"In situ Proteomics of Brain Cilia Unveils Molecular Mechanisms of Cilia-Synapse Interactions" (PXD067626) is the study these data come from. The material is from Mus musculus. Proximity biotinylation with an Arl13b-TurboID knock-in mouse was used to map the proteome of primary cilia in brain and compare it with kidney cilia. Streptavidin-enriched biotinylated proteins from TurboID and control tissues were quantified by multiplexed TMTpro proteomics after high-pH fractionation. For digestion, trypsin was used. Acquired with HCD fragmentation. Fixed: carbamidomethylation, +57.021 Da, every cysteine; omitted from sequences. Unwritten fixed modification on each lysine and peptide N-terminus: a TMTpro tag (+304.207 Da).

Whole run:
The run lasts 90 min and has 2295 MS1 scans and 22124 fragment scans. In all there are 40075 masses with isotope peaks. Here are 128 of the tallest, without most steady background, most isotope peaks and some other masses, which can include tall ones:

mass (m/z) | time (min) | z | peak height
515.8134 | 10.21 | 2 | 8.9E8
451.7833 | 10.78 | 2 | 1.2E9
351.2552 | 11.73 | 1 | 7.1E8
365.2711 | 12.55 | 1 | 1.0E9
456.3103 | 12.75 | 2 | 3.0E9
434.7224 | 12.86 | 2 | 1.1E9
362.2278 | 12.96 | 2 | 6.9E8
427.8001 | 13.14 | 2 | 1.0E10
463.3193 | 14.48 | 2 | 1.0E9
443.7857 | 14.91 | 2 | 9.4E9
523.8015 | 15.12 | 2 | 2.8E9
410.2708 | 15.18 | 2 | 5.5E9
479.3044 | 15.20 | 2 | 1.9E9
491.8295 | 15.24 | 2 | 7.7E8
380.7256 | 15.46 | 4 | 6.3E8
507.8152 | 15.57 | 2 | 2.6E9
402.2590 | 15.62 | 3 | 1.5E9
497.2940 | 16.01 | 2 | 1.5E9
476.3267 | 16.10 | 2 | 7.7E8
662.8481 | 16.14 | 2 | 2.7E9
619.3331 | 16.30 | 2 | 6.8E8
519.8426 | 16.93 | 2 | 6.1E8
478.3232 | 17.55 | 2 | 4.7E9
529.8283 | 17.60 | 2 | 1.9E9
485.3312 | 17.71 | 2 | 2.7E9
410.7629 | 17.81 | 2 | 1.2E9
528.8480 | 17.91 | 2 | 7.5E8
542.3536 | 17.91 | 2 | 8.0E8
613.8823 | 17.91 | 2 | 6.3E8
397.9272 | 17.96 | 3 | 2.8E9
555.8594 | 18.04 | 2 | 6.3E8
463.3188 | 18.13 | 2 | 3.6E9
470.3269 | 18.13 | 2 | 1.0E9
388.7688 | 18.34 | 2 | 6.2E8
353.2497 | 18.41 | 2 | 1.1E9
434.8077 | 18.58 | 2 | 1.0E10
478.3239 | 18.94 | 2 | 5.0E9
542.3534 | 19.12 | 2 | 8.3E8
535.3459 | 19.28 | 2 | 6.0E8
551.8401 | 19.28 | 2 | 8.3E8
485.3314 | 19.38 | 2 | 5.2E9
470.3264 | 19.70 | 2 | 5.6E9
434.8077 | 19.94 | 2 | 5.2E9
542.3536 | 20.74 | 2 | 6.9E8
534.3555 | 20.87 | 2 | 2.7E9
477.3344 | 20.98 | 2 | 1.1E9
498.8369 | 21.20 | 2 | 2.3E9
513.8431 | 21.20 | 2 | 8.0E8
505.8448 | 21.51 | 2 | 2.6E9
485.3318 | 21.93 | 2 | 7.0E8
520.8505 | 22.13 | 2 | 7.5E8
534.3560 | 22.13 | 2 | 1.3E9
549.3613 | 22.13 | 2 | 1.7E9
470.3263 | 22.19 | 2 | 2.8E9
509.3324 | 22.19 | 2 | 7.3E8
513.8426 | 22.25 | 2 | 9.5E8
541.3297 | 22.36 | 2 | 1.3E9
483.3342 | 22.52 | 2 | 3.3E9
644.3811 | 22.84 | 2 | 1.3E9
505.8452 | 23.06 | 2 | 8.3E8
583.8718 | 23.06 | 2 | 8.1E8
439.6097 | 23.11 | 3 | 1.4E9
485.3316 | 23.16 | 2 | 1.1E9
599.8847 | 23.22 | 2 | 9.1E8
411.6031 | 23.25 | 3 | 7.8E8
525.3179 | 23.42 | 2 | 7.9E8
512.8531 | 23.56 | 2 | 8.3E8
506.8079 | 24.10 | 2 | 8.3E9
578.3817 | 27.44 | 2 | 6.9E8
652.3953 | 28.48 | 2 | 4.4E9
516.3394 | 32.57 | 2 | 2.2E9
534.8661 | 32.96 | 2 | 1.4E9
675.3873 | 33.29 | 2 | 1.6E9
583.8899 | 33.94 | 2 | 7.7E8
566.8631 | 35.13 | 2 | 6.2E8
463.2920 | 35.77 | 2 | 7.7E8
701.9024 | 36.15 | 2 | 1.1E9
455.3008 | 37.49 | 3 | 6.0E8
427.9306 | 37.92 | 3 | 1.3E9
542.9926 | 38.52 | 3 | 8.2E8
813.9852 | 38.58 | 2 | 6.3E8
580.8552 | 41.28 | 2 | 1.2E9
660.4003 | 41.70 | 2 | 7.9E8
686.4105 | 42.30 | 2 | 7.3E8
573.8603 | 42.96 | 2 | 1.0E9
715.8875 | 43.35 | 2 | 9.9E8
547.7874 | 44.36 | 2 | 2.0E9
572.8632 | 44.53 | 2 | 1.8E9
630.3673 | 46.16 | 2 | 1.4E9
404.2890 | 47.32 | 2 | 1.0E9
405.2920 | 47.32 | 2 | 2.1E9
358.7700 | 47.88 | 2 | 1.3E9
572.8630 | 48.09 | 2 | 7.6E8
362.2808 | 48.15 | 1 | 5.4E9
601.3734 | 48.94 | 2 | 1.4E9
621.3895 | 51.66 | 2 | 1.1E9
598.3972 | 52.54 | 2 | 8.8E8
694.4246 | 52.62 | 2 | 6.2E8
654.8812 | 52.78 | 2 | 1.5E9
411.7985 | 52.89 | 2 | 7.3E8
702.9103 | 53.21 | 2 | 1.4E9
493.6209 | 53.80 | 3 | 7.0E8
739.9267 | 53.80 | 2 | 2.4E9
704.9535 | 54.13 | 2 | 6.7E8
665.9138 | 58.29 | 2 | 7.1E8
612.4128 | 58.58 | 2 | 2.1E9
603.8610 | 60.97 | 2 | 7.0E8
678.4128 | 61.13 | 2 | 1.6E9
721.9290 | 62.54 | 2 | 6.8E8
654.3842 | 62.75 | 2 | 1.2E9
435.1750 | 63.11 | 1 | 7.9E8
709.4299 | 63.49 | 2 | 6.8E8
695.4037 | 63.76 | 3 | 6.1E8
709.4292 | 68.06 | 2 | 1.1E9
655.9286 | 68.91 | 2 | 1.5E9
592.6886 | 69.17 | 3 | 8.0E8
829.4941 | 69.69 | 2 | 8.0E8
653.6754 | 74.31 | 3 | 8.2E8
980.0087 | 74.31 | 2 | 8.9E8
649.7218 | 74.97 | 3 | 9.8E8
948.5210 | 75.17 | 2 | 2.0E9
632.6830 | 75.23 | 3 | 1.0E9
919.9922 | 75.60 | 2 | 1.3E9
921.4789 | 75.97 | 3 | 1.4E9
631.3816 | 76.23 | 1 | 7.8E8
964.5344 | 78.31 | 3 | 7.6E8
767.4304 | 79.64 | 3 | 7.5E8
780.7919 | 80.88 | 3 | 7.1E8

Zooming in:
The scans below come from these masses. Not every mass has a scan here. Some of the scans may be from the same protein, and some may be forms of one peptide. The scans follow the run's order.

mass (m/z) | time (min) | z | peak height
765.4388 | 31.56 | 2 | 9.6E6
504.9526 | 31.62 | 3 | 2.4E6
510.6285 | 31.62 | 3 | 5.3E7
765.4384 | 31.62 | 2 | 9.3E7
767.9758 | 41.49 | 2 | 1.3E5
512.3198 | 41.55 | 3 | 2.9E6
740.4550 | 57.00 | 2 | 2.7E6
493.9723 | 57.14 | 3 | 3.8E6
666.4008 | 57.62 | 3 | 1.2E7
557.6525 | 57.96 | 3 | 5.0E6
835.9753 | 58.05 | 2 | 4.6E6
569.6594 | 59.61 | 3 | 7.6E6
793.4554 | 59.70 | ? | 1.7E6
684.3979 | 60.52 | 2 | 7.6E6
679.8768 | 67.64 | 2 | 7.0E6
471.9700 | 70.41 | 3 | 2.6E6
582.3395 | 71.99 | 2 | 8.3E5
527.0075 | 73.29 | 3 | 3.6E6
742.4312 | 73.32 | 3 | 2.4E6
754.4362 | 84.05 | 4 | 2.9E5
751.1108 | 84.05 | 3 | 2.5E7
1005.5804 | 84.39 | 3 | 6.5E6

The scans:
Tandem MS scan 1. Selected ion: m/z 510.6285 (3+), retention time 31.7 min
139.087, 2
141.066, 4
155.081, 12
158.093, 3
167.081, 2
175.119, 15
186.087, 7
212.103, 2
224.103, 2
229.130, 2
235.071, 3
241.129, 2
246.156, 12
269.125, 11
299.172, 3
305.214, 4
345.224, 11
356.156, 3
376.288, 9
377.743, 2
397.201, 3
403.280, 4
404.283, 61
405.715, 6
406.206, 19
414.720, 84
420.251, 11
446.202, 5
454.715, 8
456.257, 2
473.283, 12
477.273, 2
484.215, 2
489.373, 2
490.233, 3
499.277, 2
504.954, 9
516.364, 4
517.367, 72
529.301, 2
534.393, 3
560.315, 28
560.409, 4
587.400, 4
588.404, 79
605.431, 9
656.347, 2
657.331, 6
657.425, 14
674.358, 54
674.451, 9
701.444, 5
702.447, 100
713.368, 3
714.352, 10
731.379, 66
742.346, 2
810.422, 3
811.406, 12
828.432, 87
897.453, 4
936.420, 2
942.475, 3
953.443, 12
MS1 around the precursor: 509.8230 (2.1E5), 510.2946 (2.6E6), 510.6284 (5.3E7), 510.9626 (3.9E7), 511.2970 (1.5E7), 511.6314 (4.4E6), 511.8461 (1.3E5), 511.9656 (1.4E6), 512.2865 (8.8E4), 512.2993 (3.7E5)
Ions assigned:
m/z 702.447: b4
m/z 828.432: y8
m/z 414.720: y8^2
m/z 588.404: b3
m/z 517.367: b2
m/z 731.379: y7
m/z 404.283: b1
m/z 674.358: y6
m/z 560.315: y5
m/z 406.206: y8-NH3^2
m/z 175.119: y1
m/z 246.156: y2
m/z 155.081: int PG
m/z 811.406: y8-NH3
m/z 473.283: y4
m/z 345.224: y3
m/z 269.125: int NPG
m/z 714.352: y7-NH3
m/z 376.288: a1
m/z 674.451: a4
m/z 504.954: precursor-NH3^3
m/z 186.087: int AN
m/z 657.331: y6-NH3
m/z 405.715: y8-H2O^2
m/z 305.214: intact tag
m/z 560.409: a3
m/z 942.475: y9
m/z 810.422: y8-H2O
m/z 356.156: int PGNS
m/z 713.368: y7-H2O
m/z 158.093: y1-NH3
m/z 299.172: int LAN
m/z 229.130: y2-NH3
m/z 656.347: y6-H2O
m/z 456.257: y4-NH3
m/z 212.103: int NP
m/z 489.373: a2
m/z 484.215: int PGNSQ
Likeliest peptide: VLANPGNSQVAR
Match probability: 0.99
Other contenders: nothing close
Source protein: Importin subunit beta-1 (Kpnb1, P70168)

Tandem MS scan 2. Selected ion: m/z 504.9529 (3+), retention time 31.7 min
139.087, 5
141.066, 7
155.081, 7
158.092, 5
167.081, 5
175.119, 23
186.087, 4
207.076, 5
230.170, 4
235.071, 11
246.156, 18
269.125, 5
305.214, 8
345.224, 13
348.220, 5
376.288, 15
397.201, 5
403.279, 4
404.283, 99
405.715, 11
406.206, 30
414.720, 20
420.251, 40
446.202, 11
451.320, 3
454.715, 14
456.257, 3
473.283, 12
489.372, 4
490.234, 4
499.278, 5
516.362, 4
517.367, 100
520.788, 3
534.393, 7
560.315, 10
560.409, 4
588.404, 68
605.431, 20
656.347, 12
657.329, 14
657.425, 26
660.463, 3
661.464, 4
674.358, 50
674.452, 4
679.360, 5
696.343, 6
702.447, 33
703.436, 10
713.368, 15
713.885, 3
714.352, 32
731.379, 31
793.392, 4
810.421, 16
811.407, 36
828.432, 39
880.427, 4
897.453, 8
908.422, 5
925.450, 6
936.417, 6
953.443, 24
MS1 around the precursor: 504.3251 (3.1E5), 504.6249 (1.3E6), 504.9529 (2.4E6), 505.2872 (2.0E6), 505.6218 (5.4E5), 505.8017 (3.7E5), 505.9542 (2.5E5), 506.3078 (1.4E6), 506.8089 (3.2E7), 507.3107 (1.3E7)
Against scan 1, this peptide measures about 17.03 Da lighter. The peaks in common include scan 1's y2, y3, y4, y5, y6, y7, y8 and y8^2. Shifted by that mass: that scan's y9 to 925.450.
Ions assigned:
m/z 517.367: b2
m/z 404.283: b1
m/z 588.404: b3
m/z 674.358: y6
m/z 828.432: y8
m/z 811.407: y8-NH3
m/z 714.352: y7-NH3
m/z 731.379: y7
m/z 406.206: y8-NH3^2
m/z 175.119: y1
m/z 414.720: y8^2
m/z 246.156: y2
m/z 810.421: y8-H2O
m/z 713.368: y7-H2O
m/z 376.288: a1
m/z 657.329: y6-NH3
m/z 454.715: y9-NH3^2
m/z 345.224: y3
m/z 656.347: y6-H2O
m/z 473.283: y4
m/z 405.715: y8-H2O^2
m/z 560.315: y5
m/z 305.214: intact tag
m/z 155.081: int PG
m/z 925.450: y9
m/z 499.278: precursor-NH3^3
m/z 908.422: y9-NH3
m/z 269.125: int PGN
m/z 158.092: y1-NH3
m/z 490.234: y10-NH3^2
m/z 489.372: a2
m/z 560.409: a3
m/z 456.257: y4-NH3
Likeliest peptide: VLAN(-nh3)PGNSQVAR
Match probability: 0.60
Other contenders: nothing close
Source protein: Importin subunit beta-1 (Kpnb1, P70168), if the peptide is right

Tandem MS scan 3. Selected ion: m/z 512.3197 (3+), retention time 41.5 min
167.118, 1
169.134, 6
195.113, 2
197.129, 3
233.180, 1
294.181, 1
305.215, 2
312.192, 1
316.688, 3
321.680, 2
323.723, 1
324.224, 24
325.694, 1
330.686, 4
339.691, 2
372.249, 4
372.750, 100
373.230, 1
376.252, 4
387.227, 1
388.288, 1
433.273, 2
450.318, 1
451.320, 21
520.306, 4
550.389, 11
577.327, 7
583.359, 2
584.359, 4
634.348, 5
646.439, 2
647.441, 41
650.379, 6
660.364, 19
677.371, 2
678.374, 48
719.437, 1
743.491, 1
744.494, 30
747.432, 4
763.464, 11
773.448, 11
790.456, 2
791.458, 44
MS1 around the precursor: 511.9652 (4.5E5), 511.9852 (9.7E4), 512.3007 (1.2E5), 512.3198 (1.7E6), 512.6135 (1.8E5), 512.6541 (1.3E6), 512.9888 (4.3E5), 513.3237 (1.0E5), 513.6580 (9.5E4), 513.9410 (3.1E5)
Ions assigned:
m/z 372.750: y4^2
m/z 678.374: b5
m/z 791.458: b6
m/z 647.441: y3
m/z 744.494: y4
m/z 324.224: y3^2
m/z 451.320: y1
m/z 660.364: b5-H2O
m/z 773.448: b6-H2O
m/z 763.464: a6
m/z 550.389: y2
m/z 577.327: b4
m/z 650.379: a5
m/z 169.134: int PV-CO
m/z 376.252: b1
m/z 520.306: b3
m/z 197.129: int PV
m/z 433.273: b2
m/z 305.215: intact tag
m/z 195.113: int PP
m/z 294.181: int PPV
m/z 167.118: int PP-CO
m/z 312.192: int TLP
Likeliest peptide: AGSGTLPPVK
Match probability: 0.99
Other contenders: nothing close
Source protein: Brefeldin A-inhibited guanine nucleotide-exchange protein 1 (Arfgef1, G3X9K3)

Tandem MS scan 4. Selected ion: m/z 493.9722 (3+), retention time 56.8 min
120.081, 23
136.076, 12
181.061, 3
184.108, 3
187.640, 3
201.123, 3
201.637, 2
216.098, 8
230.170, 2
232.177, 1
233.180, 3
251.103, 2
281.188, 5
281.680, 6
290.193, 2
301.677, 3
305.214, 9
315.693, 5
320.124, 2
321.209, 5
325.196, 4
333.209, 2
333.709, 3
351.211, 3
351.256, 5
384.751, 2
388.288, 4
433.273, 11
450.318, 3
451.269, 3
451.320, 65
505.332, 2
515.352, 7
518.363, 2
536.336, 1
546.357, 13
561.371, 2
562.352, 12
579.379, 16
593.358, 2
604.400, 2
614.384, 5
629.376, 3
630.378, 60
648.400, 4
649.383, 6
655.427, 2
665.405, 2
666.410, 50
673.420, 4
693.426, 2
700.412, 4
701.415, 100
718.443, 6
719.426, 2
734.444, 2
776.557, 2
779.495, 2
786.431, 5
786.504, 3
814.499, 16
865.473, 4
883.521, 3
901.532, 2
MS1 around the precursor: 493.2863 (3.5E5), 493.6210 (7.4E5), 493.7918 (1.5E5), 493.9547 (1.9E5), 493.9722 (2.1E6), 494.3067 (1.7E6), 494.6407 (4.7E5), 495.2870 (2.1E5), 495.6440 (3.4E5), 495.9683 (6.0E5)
Ions assigned:
m/z 701.415: b4
m/z 451.320: y1
m/z 630.378: b3
m/z 666.410: y3
m/z 579.379: y2
m/z 814.499: b5
m/z 562.352: y2-NH3
m/z 305.214: intact tag
m/z 216.098: int SQ
m/z 515.352: b2
m/z 649.383: y3-NH3
m/z 281.680: y2-NH3^2
m/z 648.400: y3-H2O
m/z 325.196: y3-NH3^2
m/z 673.420: a4
m/z 883.521: b6-H2O
m/z 786.504: a5
m/z 333.709: y3^2
m/z 201.123: int IS
m/z 901.532: b6
m/z 290.193: y2^2
m/z 561.371: y2-H2O
m/z 779.495: y4
Likeliest peptide: PLDAISQK
Match probability: 0.99
Other contenders: nothing close
Source protein: Brefeldin A-inhibited guanine nucleotide-exchange protein 1 (Arfgef1, G3X9K3)

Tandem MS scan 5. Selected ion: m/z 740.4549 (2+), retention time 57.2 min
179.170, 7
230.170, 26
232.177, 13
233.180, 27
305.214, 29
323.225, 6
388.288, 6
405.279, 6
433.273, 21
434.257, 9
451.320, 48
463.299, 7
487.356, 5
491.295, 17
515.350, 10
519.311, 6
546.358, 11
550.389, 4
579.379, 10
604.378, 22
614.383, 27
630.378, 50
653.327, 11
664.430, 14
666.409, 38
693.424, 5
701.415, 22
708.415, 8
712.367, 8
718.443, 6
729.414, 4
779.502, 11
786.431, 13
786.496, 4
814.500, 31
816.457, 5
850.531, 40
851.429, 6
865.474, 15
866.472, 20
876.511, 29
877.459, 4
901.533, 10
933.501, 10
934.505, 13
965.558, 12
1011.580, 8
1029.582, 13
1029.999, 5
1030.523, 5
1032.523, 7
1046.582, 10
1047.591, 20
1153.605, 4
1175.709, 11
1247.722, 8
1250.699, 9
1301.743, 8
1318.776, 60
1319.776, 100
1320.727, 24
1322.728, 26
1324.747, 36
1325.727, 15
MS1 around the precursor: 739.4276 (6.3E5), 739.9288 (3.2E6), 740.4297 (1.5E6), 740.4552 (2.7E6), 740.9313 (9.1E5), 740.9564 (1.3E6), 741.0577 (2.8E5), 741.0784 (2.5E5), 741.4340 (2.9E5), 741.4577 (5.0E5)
The same neutral mass as scan 4, at another charge and at about the same time. Recurring here: that scan's b3, b4, b5, b6, y1, y2, y3 and y4.
Ions assigned:
m/z 630.378: b3
m/z 451.320: y1
m/z 850.531: y5
m/z 666.409: y3
m/z 814.500: b5
m/z 305.214: intact tag
m/z 701.415: b4
m/z 1029.582: b7
m/z 965.558: y6
m/z 779.502: y4
m/z 515.350: b2
m/z 579.379: y2
m/z 901.533: b6
m/z 1011.580: b7-H2O
m/z 487.356: a2
Likeliest peptide: PLDAISQK
Match probability: 0.99
Other contenders: nothing close
Source protein: Brefeldin A-inhibited guanine nucleotide-exchange protein 1 (Arfgef1, G3X9K3)

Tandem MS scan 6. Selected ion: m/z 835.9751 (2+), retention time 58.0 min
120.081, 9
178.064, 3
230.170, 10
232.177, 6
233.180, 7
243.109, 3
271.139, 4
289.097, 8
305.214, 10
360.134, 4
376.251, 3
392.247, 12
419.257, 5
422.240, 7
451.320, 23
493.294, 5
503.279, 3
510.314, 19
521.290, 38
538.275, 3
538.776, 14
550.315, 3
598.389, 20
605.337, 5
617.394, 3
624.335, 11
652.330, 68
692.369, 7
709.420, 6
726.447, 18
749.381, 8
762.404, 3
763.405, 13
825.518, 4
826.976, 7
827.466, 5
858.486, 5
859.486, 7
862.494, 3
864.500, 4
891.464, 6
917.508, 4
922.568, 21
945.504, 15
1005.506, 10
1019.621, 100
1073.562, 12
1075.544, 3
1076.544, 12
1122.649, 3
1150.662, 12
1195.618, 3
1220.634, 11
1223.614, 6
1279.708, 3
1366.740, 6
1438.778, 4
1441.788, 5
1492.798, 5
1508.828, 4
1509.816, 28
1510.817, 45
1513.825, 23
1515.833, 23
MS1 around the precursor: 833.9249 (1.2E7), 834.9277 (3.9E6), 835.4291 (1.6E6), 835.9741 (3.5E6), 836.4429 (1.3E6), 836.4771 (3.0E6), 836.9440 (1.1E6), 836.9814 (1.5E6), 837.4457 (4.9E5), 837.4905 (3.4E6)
Ions assigned:
m/z 1019.621: y6
m/z 652.330: b3
m/z 521.290: b2
m/z 451.320: y1
m/z 922.568: y5
m/z 598.389: y2
m/z 510.314: y6^2
m/z 726.447: y3
m/z 945.504: b6
m/z 1150.662: y7
m/z 392.247: b1
m/z 1073.562: b7
m/z 1220.634: b8
m/z 624.335: a3
m/z 305.214: intact tag
m/z 120.081: imm. F
m/z 749.381: b4
m/z 422.240: int PPVQ
m/z 826.976: precursor-H2O^2
m/z 709.420: y3-NH3
m/z 827.466: precursor-NH3^2
m/z 493.294: a2
m/z 917.508: a6
m/z 825.518: y4
m/z 1279.708: y8
m/z 503.279: b2-H2O
Likeliest peptide: SEMPPVQFK
Match probability: 0.99
Other contenders: nothing close
Source protein: Rap1 GTPase-GDP dissociation stimulator 1 (Rap1gds1, E9Q912)

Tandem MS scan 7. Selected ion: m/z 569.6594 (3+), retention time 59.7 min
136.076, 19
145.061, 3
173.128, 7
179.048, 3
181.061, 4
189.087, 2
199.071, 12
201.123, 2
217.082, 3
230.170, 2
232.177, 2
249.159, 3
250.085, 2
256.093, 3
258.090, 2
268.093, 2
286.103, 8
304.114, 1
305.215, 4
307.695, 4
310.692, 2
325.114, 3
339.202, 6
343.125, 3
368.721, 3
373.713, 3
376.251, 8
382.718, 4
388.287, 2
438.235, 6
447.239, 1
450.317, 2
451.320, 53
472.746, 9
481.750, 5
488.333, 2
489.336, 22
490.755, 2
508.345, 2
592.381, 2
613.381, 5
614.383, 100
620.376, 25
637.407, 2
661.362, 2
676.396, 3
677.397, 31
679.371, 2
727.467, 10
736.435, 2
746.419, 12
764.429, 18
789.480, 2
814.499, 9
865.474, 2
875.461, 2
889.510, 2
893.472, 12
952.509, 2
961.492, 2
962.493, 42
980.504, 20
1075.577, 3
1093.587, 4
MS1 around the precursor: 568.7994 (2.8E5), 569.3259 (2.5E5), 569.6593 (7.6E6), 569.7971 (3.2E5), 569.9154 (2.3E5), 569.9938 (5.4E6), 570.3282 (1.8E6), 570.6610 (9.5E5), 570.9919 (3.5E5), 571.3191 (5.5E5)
Ions assigned:
m/z 614.383: y2
m/z 451.320: y1
m/z 962.493: b7-H2O
m/z 677.397: b4
m/z 620.376: b3
m/z 489.336: b2
m/z 980.504: b7
m/z 136.076: imm. Y
m/z 764.429: b5
m/z 746.419: b5-H2O
m/z 893.472: b6
m/z 199.071: int SE-H2O
m/z 727.467: y3
m/z 814.499: y4
m/z 286.103: int SES-H2O
m/z 376.251: b1
m/z 173.128: int SL-CO
m/z 1093.587: b8
m/z 305.215: intact tag
m/z 307.695: y2^2
m/z 1075.577: b8-H2O
m/z 145.061: int GS
m/z 217.082: int SE
m/z 865.474: a6
m/z 952.509: a7
m/z 201.123: int SL
m/z 875.461: b6-H2O
m/z 592.381: a3
m/z 736.435: a5
m/z 189.087: int SE-CO
m/z 304.114: int SES
Likeliest peptide: ALMGSESLYK
Match probability: 0.99
Other contenders: nothing close
Source protein: Rap1 GTPase-GDP dissociation stimulator 1 (Rap1gds1, E9Q912)

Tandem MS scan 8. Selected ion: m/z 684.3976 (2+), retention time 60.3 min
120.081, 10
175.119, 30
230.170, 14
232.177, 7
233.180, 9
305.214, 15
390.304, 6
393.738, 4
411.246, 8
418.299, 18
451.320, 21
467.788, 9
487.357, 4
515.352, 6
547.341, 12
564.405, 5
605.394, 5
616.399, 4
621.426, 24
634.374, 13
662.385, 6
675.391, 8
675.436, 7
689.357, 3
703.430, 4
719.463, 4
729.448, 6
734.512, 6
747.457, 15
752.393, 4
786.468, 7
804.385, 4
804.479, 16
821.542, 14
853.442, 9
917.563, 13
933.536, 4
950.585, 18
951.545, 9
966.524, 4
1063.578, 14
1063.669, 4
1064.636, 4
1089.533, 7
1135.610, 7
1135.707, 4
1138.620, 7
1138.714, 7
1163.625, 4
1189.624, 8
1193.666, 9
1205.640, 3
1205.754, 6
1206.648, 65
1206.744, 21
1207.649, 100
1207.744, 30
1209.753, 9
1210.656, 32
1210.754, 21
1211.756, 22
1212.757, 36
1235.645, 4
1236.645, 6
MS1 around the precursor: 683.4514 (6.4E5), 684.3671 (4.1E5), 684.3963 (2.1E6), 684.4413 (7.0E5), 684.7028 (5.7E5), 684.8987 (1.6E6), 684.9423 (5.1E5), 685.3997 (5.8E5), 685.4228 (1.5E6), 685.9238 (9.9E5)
Ions assigned:
m/z 175.119: y1
m/z 804.479: b5
m/z 305.214: intact tag
m/z 120.081: imm. F
m/z 1193.666: b8
m/z 951.545: b6
m/z 853.442: y7
m/z 675.391: precursor-H2O^2
m/z 675.436: a4
m/z 786.468: b5-H2O
m/z 515.352: b2
m/z 966.524: y8
m/z 703.430: b4
m/z 1064.636: b7
m/z 752.393: y6
m/z 616.399: b3
m/z 487.357: a2
m/z 933.536: b6-H2O
Likeliest peptide: PITSTFLER
Match probability: 0.99
Other contenders: nothing close
Source protein: Amine oxidase [flavin-containing] B (Maob, Q8BW75)

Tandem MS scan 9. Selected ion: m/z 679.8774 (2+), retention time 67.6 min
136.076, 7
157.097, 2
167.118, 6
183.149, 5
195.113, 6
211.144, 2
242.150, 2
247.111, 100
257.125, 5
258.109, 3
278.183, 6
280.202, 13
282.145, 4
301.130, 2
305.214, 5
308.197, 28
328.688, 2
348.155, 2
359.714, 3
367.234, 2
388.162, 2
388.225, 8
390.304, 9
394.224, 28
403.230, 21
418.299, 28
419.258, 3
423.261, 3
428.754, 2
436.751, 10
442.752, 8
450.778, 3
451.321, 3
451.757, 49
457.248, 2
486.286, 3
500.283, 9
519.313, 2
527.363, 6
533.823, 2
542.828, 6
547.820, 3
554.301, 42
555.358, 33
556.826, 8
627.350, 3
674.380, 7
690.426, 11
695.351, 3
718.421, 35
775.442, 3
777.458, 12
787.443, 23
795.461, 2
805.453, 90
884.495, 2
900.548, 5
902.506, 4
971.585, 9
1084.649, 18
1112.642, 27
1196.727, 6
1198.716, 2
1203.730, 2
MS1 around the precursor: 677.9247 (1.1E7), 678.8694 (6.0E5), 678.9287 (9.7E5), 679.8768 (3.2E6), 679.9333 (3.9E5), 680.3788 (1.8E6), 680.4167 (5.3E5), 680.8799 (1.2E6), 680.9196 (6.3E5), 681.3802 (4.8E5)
Ions assigned:
m/z 247.111: y2
m/z 805.453: b4
m/z 451.757: b5^2
m/z 554.301: y5
m/z 718.421: b3
m/z 555.358: b2
m/z 394.224: b4-H2O^2
m/z 418.299: b1
m/z 308.197: int PPL
m/z 1112.642: b7
m/z 787.443: b4-H2O
m/z 403.230: b4^2
m/z 1084.649: a7
m/z 777.458: a4
m/z 690.426: a3
m/z 390.304: a1
m/z 500.283: b6^2
m/z 556.826: b7^2
m/z 442.752: b5-H2O^2
m/z 136.076: imm. Y
m/z 167.118: int PP-CO
m/z 195.113: int PP
m/z 527.363: a2
m/z 183.149: int PL-CO
m/z 305.214: intact tag
m/z 282.145: int SPP
m/z 902.506: b5
m/z 547.820: b7-H2O^2
m/z 211.144: int PL
m/z 348.155: int YSP
m/z 388.162: int HYS
m/z 301.130: int HY
m/z 884.495: b5-H2O
m/z 457.248: y4
Likeliest peptide: IHYSPPLPM
Match probability: 0.99
Other contenders: nothing close
Source protein: Amine oxidase [flavin-containing] B (Maob, Q8BW75)

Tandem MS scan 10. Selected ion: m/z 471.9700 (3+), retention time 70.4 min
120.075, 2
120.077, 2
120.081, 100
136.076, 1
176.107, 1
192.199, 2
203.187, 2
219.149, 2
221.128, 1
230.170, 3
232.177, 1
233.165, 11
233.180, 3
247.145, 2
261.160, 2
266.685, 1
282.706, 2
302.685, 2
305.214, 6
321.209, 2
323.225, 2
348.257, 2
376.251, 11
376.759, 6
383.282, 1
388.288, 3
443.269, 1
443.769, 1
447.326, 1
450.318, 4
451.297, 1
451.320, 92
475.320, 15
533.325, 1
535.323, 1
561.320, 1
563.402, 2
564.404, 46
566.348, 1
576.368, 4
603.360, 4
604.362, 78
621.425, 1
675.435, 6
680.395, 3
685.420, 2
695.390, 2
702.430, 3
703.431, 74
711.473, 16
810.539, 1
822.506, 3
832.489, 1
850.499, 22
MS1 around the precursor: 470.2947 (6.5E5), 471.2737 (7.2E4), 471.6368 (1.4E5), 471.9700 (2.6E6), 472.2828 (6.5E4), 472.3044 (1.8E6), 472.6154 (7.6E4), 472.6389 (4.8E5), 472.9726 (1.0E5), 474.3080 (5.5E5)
Ions assigned:
m/z 120.081: imm. F
m/z 451.320: y1
m/z 604.362: b3
m/z 703.431: b4
m/z 564.404: y2
m/z 850.499: b5
m/z 711.473: y3
m/z 475.320: b2
m/z 233.165: int FL-CO
m/z 376.251: b1
m/z 675.435: a4
m/z 305.214: intact tag
m/z 576.368: a3
m/z 822.506: a5
m/z 219.149: int VF-CO
m/z 282.706: y2^2
m/z 261.160: int FL
m/z 247.145: int VF
m/z 685.420: b4-H2O
m/z 348.257: a1
m/z 447.326: a2
m/z 832.489: b5-H2O
m/z 810.539: y4
Likeliest peptide: AVEVFLK
Match probability: 0.99
Other contenders: nothing close
Source protein: Kinase non-catalytic C-lobe domain-containing protein 1 (Kndc1, Q0KK55)

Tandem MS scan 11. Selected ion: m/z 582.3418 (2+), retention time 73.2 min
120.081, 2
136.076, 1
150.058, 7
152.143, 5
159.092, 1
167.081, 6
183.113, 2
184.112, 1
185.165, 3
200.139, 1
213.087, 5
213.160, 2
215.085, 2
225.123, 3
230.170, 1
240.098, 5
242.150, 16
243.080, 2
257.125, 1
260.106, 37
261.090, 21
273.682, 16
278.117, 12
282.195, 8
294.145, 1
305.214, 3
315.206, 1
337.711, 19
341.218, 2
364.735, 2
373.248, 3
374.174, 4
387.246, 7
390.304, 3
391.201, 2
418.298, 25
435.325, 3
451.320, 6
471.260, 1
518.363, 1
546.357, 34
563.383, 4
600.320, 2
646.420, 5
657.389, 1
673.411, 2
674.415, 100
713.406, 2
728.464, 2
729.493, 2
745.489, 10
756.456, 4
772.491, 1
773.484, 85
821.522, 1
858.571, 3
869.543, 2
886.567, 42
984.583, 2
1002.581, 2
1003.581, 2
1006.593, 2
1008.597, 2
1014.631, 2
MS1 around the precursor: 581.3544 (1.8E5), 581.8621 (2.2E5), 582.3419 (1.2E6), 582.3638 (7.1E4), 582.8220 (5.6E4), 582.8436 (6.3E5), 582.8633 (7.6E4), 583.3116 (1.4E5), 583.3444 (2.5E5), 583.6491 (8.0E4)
Ions assigned:
m/z 674.415: b3
m/z 773.484: b4
m/z 886.567: b5
m/z 260.106: y2-H2O
m/z 546.357: b2
m/z 418.298: b1
m/z 261.090: y2-NH3
m/z 242.150: int LQ
m/z 278.117: y2
m/z 745.489: a4
m/z 150.058: y1
m/z 646.420: a3
m/z 374.174: y3-NH3
m/z 756.456: b4-NH3
m/z 305.214: intact tag
m/z 858.571: a5
m/z 185.165: int VL-CO
m/z 390.304: a1
m/z 213.160: int VL
m/z 1014.631: b6
m/z 391.201: y3
m/z 869.543: b5-NH3
m/z 341.218: int QVL
m/z 518.363: a2
m/z 257.125: int QQ
m/z 657.389: b3-NH3
Likeliest peptide: LQQVLQM
Match probability: 0.99
Other contenders: nothing close
Source protein: Importin subunit beta-1 (Kpnb1, P70168)

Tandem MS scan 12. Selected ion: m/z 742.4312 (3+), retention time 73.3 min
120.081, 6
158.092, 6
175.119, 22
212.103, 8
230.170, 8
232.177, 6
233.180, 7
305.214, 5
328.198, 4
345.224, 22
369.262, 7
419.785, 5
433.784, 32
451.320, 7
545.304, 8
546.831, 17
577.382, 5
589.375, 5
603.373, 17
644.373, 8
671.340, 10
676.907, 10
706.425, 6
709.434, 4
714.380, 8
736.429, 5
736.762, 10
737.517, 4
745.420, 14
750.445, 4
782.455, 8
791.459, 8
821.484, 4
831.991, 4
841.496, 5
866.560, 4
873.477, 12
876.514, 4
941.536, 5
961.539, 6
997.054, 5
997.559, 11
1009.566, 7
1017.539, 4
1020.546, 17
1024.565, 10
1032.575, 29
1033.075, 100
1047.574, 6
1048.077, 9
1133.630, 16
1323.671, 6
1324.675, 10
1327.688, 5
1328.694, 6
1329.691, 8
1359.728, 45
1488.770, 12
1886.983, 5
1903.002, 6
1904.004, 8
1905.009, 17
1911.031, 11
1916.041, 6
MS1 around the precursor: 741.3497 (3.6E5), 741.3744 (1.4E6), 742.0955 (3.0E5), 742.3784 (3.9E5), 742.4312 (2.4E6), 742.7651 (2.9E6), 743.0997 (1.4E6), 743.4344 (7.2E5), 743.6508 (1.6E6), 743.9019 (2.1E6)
Ions assigned:
m/z 1359.728: y12
m/z 433.784: b2^2
m/z 175.119: y1
m/z 345.224: y3
m/z 603.373: b5^2
m/z 1020.546: y9
m/z 546.831: b4^2
m/z 1133.630: y10
m/z 745.420: y7
m/z 873.477: y8
m/z 1488.770: y13
m/z 676.907: b6^2
m/z 736.762: precursor-NH3^3
m/z 545.304: y5
m/z 782.455: b8-H2O^2
m/z 644.373: y6
m/z 791.459: b8^2
m/z 369.262: b1^2
m/z 120.081: imm. F
m/z 158.092: y1-NH3
m/z 305.214: intact tag
m/z 736.429: precursor-H2O^3
m/z 328.198: y3-NH3
m/z 876.514: b10^2
m/z 831.991: b9-H2O^2
m/z 866.560: b2
m/z 737.517: b1
Likeliest peptide: KEPELFQTVAEGLR
Match probability: 0.99
Other contenders: nothing close
Source protein: EH domain-containing protein 1 (Ehd1, Q9WVK4)

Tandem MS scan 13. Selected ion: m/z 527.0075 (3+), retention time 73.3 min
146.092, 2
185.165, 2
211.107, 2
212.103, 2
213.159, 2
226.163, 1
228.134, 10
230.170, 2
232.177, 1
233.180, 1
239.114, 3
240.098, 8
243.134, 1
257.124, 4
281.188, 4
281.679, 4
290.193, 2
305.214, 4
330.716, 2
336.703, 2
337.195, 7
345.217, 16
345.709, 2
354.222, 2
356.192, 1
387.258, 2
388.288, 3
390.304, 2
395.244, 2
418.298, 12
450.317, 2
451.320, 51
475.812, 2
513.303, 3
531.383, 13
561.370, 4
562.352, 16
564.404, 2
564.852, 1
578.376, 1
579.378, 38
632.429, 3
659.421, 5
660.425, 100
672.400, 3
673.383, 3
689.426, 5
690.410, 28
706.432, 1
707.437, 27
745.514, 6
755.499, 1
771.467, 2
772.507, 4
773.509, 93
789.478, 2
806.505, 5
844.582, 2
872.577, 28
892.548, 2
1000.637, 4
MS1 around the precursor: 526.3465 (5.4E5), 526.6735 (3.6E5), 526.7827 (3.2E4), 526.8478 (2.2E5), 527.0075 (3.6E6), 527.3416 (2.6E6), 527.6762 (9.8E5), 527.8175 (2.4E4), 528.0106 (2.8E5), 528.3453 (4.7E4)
Ions assigned:
m/z 660.425: b3
m/z 773.509: b4
m/z 451.320: y1
m/z 579.378: y2
m/z 872.577: b5
m/z 690.410: y3-NH3
m/z 707.437: y3
m/z 562.352: y2-NH3
m/z 531.383: b2
m/z 418.298: b1
m/z 228.134: int VQ
m/z 745.514: a4
m/z 689.426: y3-H2O
m/z 806.505: y4
m/z 281.679: y2-NH3^2
m/z 1000.637: b6
m/z 561.370: y2-H2O
m/z 305.214: intact tag
m/z 257.124: int QQ
m/z 632.429: a3
m/z 354.222: y3^2
m/z 345.709: y3-NH3^2
m/z 185.165: int IV-CO
m/z 390.304: a1
m/z 290.193: y2^2
m/z 789.478: y4-NH3
m/z 844.582: a5
m/z 213.159: int IV
m/z 395.244: y4-NH3^2
m/z 755.499: b4-H2O
m/z 243.134: int LE
m/z 226.163: y1^2
m/z 356.192: int VQQ
Likeliest peptide: LLEIVQQK
Match probability: 0.99
Other contenders: nothing close
Source protein: Rap1 GTPase-GDP dissociation stimulator 1 (Rap1gds1, E9Q912)

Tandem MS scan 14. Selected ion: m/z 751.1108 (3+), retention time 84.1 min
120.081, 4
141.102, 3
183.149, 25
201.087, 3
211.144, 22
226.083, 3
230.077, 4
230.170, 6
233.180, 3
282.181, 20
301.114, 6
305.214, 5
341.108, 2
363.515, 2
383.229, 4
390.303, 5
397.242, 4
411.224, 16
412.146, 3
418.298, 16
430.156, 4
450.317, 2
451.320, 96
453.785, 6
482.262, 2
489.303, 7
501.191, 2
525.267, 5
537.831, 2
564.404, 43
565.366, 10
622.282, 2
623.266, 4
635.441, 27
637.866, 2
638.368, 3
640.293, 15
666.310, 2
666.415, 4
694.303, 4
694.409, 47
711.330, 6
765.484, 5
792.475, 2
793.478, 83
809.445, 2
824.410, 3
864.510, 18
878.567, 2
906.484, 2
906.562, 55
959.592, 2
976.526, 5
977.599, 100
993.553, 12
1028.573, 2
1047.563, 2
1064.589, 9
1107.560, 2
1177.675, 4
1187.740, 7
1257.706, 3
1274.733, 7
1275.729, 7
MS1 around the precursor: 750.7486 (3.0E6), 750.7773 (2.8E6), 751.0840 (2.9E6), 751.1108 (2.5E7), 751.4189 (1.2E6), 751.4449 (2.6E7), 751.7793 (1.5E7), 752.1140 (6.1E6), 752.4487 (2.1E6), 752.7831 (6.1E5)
Ions assigned:
m/z 977.599: b6
m/z 451.320: y1
m/z 793.478: b4
m/z 906.562: b5
m/z 694.409: b3
m/z 564.404: y2
m/z 635.441: y3
m/z 183.149: int PL-CO
m/z 211.144: int PL
m/z 282.181: int LAP
m/z 864.510: y5
m/z 418.298: b1
m/z 411.224: int PLAE
m/z 640.293: int PLAEND
m/z 993.553: y6
m/z 565.366: b2
m/z 1064.589: y7
m/z 1275.729: y9 13C
m/z 1274.733: y9
m/z 1187.740: b8
m/z 301.114: int NDA
m/z 525.267: int PLAEN
m/z 390.303: a1
m/z 305.214: intact tag
m/z 976.526: y6-NH3
m/z 765.484: a4
m/z 1177.675: y8
m/z 666.415: a3
m/z 430.156: int AEND
m/z 120.081: imm. F
m/z 230.077: int ND
m/z 638.368: y9^2 13C
m/z 201.087: int AE
m/z 1257.706: y9-NH3
m/z 637.866: y9^2
m/z 959.592: b6-H2O
m/z 878.567: a5
m/z 1047.563: y7-NH3
Likeliest peptide: IFEVLAPLAENDAIK
Match probability: 0.99
Other contenders: nothing close
Source protein: Rap1 GTPase-GDP dissociation stimulator 1 (Rap1gds1, E9Q912)

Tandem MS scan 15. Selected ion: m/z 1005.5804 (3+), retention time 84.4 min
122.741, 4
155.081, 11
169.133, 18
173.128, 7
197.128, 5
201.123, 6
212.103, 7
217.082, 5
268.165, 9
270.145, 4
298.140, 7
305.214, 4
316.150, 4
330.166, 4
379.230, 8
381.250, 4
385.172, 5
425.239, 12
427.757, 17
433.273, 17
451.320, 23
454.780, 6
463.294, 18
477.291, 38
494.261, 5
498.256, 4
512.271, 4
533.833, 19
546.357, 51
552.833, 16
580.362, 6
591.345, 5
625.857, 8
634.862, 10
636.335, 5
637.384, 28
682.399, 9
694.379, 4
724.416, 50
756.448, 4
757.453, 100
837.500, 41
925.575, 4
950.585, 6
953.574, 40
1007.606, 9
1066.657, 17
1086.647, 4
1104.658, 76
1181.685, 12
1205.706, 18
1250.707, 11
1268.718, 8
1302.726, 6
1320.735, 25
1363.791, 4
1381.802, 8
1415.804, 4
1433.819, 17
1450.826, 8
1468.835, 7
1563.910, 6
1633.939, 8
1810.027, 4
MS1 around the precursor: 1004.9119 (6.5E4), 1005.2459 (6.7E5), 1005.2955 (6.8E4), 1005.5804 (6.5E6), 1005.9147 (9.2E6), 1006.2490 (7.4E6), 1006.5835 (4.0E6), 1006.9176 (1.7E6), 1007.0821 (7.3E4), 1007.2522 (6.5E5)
Ions assigned:
m/z 757.453: b4
m/z 1104.658: y8
m/z 546.357: b2
m/z 724.416: y4
m/z 837.500: y5
m/z 953.574: b6
m/z 637.384: y3
m/z 1320.735: y10
m/z 451.320: y1
m/z 169.133: int PV-CO
m/z 1205.706: y9
m/z 433.273: b1
m/z 1433.819: y11
m/z 1066.657: b7
m/z 552.833: y8^2
m/z 1181.685: b8
m/z 425.239: int PVLD
m/z 155.081: int PG
m/z 1250.707: b9-H2O
m/z 268.165: int PGI
m/z 1007.606: y7
m/z 1633.939: y13
m/z 1450.826: b11-H2O
m/z 1381.802: b10
m/z 1268.718: b9
m/z 212.103: int PN
m/z 1468.835: b11
m/z 298.140: int LDS-H2O
m/z 173.128: int SI-CO
m/z 1563.910: b12-H2O
m/z 580.362: y2
m/z 950.585: y6
m/z 1302.726: y10-H2O
m/z 201.123: int SI
m/z 197.128: int PV
m/z 636.335: int PNPVLD
m/z 217.082: int DT
m/z 330.166: int IDT
m/z 305.214: intact tag
m/z 1415.804: y11-H2O
m/z 1363.791: b10-H2O
m/z 316.150: int LDS
m/z 1810.027: b14
m/z 512.271: int PVLDS
m/z 381.250: int PGIL
m/z 1086.647: y8-H2O
m/z 925.575: a6
Likeliest peptide: QLPNPVLDSISIIDTPGILSGEK
Match probability: 0.99
Other contenders: nothing close
Source protein: EH domain-containing protein 1 (Ehd1, Q9WVK4)

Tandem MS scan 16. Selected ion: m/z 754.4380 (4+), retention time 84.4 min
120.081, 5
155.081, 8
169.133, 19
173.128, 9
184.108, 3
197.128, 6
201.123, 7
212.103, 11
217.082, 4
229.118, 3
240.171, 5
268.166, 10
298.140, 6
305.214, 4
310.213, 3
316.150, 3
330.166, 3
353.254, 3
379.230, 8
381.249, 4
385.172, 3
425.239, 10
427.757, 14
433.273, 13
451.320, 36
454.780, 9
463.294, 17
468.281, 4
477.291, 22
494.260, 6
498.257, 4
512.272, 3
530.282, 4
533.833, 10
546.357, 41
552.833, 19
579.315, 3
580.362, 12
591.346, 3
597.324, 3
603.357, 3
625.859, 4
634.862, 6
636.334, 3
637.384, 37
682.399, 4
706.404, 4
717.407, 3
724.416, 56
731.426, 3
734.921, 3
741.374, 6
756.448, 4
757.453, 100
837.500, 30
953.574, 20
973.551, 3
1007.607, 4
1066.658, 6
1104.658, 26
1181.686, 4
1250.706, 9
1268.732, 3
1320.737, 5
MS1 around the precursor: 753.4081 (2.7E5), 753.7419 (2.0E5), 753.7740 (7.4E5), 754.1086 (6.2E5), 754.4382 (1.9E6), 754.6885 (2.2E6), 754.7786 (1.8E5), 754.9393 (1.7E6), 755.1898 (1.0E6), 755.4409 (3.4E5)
Same neutral mass as scan 15, at another charge and at about the same time. Shared peaks include that scan's y2, y3, y4, y5, y7, y8, y8^2 and y10.
Ions assigned:
m/z 757.453: b4
m/z 724.416: y4
m/z 546.357: b2
m/z 637.384: y3
m/z 451.320: y1
m/z 837.500: y5
m/z 1104.658: y8
m/z 953.574: b6
m/z 169.133: int PV-CO
m/z 552.833: y8^2
m/z 433.273: b1
m/z 580.362: y2
m/z 212.103: int PN
m/z 425.239: int PVLD
m/z 268.166: int PGI
m/z 173.128: int SI-CO
m/z 1250.706: b9-H2O
m/z 155.081: int PG
m/z 201.123: int SI
m/z 1066.658: b7
m/z 298.140: int LDS-H2O
m/z 197.128: int PV
m/z 1320.737: y10
m/z 217.082: int DT
m/z 381.249: int PGIL
m/z 1007.607: y7
m/z 1181.686: b8
m/z 706.404: y4-H2O
m/z 468.281: int PGILS
m/z 305.214: intact tag
m/z 512.272: int PVLDS
m/z 717.407: y11^2
m/z 316.150: int LDS
m/z 229.118: int LD
m/z 310.213: int PVL
m/z 330.166: int IDT
m/z 603.357: y9^2
m/z 184.108: int PN-CO
m/z 636.334: int PNPVLD
Likeliest peptide: QLPNPVLDSISIIDTPGILSGEK
Match probability: 0.99
Other contenders: nothing close
Source protein: EH domain-containing protein 1 (Ehd1, Q9WVK4)

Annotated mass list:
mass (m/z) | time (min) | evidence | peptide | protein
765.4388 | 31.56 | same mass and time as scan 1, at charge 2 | VLANPGNSQVAR | Kpnb1
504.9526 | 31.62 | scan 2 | VLAN(-nh3)PGNSQVAR (uncertain) | Kpnb1, if the peptide is right
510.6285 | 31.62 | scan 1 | VLANPGNSQVAR | Kpnb1
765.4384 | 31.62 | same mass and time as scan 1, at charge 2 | VLANPGNSQVAR | Kpnb1
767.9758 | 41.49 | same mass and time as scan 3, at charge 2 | AGSGTLPPVK | Arfgef1
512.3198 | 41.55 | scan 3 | AGSGTLPPVK | Arfgef1
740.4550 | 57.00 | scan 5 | PLDAISQK | Arfgef1
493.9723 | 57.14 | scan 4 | PLDAISQK | Arfgef1
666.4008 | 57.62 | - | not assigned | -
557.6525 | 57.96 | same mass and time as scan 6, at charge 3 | SEMPPVQFK | Rap1gds1
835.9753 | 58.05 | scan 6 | SEMPPVQFK | Rap1gds1
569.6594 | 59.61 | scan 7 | ALMGSESLYK | Rap1gds1
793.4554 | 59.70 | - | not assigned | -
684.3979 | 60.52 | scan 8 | PITSTFLER | Maob
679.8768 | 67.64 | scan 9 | IHYSPPLPM | Maob
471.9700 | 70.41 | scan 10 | AVEVFLK | Kndc1
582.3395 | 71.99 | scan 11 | LQQVLQM | Kpnb1
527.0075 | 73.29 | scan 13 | LLEIVQQK | Rap1gds1
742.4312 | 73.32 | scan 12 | KEPELFQTVAEGLR | Ehd1
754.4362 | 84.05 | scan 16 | QLPNPVLDSISIIDTPGILSGEK | Ehd1
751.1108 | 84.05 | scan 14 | IFEVLAPLAENDAIK | Rap1gds1
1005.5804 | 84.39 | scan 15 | QLPNPVLDSISIIDTPGILSGEK | Ehd1

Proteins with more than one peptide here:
- Scans 1 and 11: 2 peptides of Importin subunit beta-1 (Kpnb1, P70168). These scans cover residues 43-54 and 558-564 of its 876 residues. Scan 2 may belong here too.
- Scans 3, 4 and 5: 2 peptides of Brefeldin A-inhibited guanine nucleotide-exchange protein 1 (Arfgef1, G3X9K3). These scans cover residues 60-69 and 1558-1565 of its 1846 residues.
- Scans 6, 7, 13 and 14: 4 peptides of Rap1 GTPase-GDP dissociation stimulator 1 (Rap1gds1, E9Q912). These scans cover residues 244-258, 270-277, 413-421 and 561-570 of its 607 residues.
- Scans 8 and 9: 2 peptides of Amine oxidase [flavin-containing] B (Maob, Q8BW75). These scans cover residues 272-280 and 476-484 of its 520 residues.
- Scans 12, 15 and 16: 2 peptides of EH domain-containing protein 1 (Ehd1, Q9WVK4). These scans cover residues 13-26 and 140-162 of its 534 residues.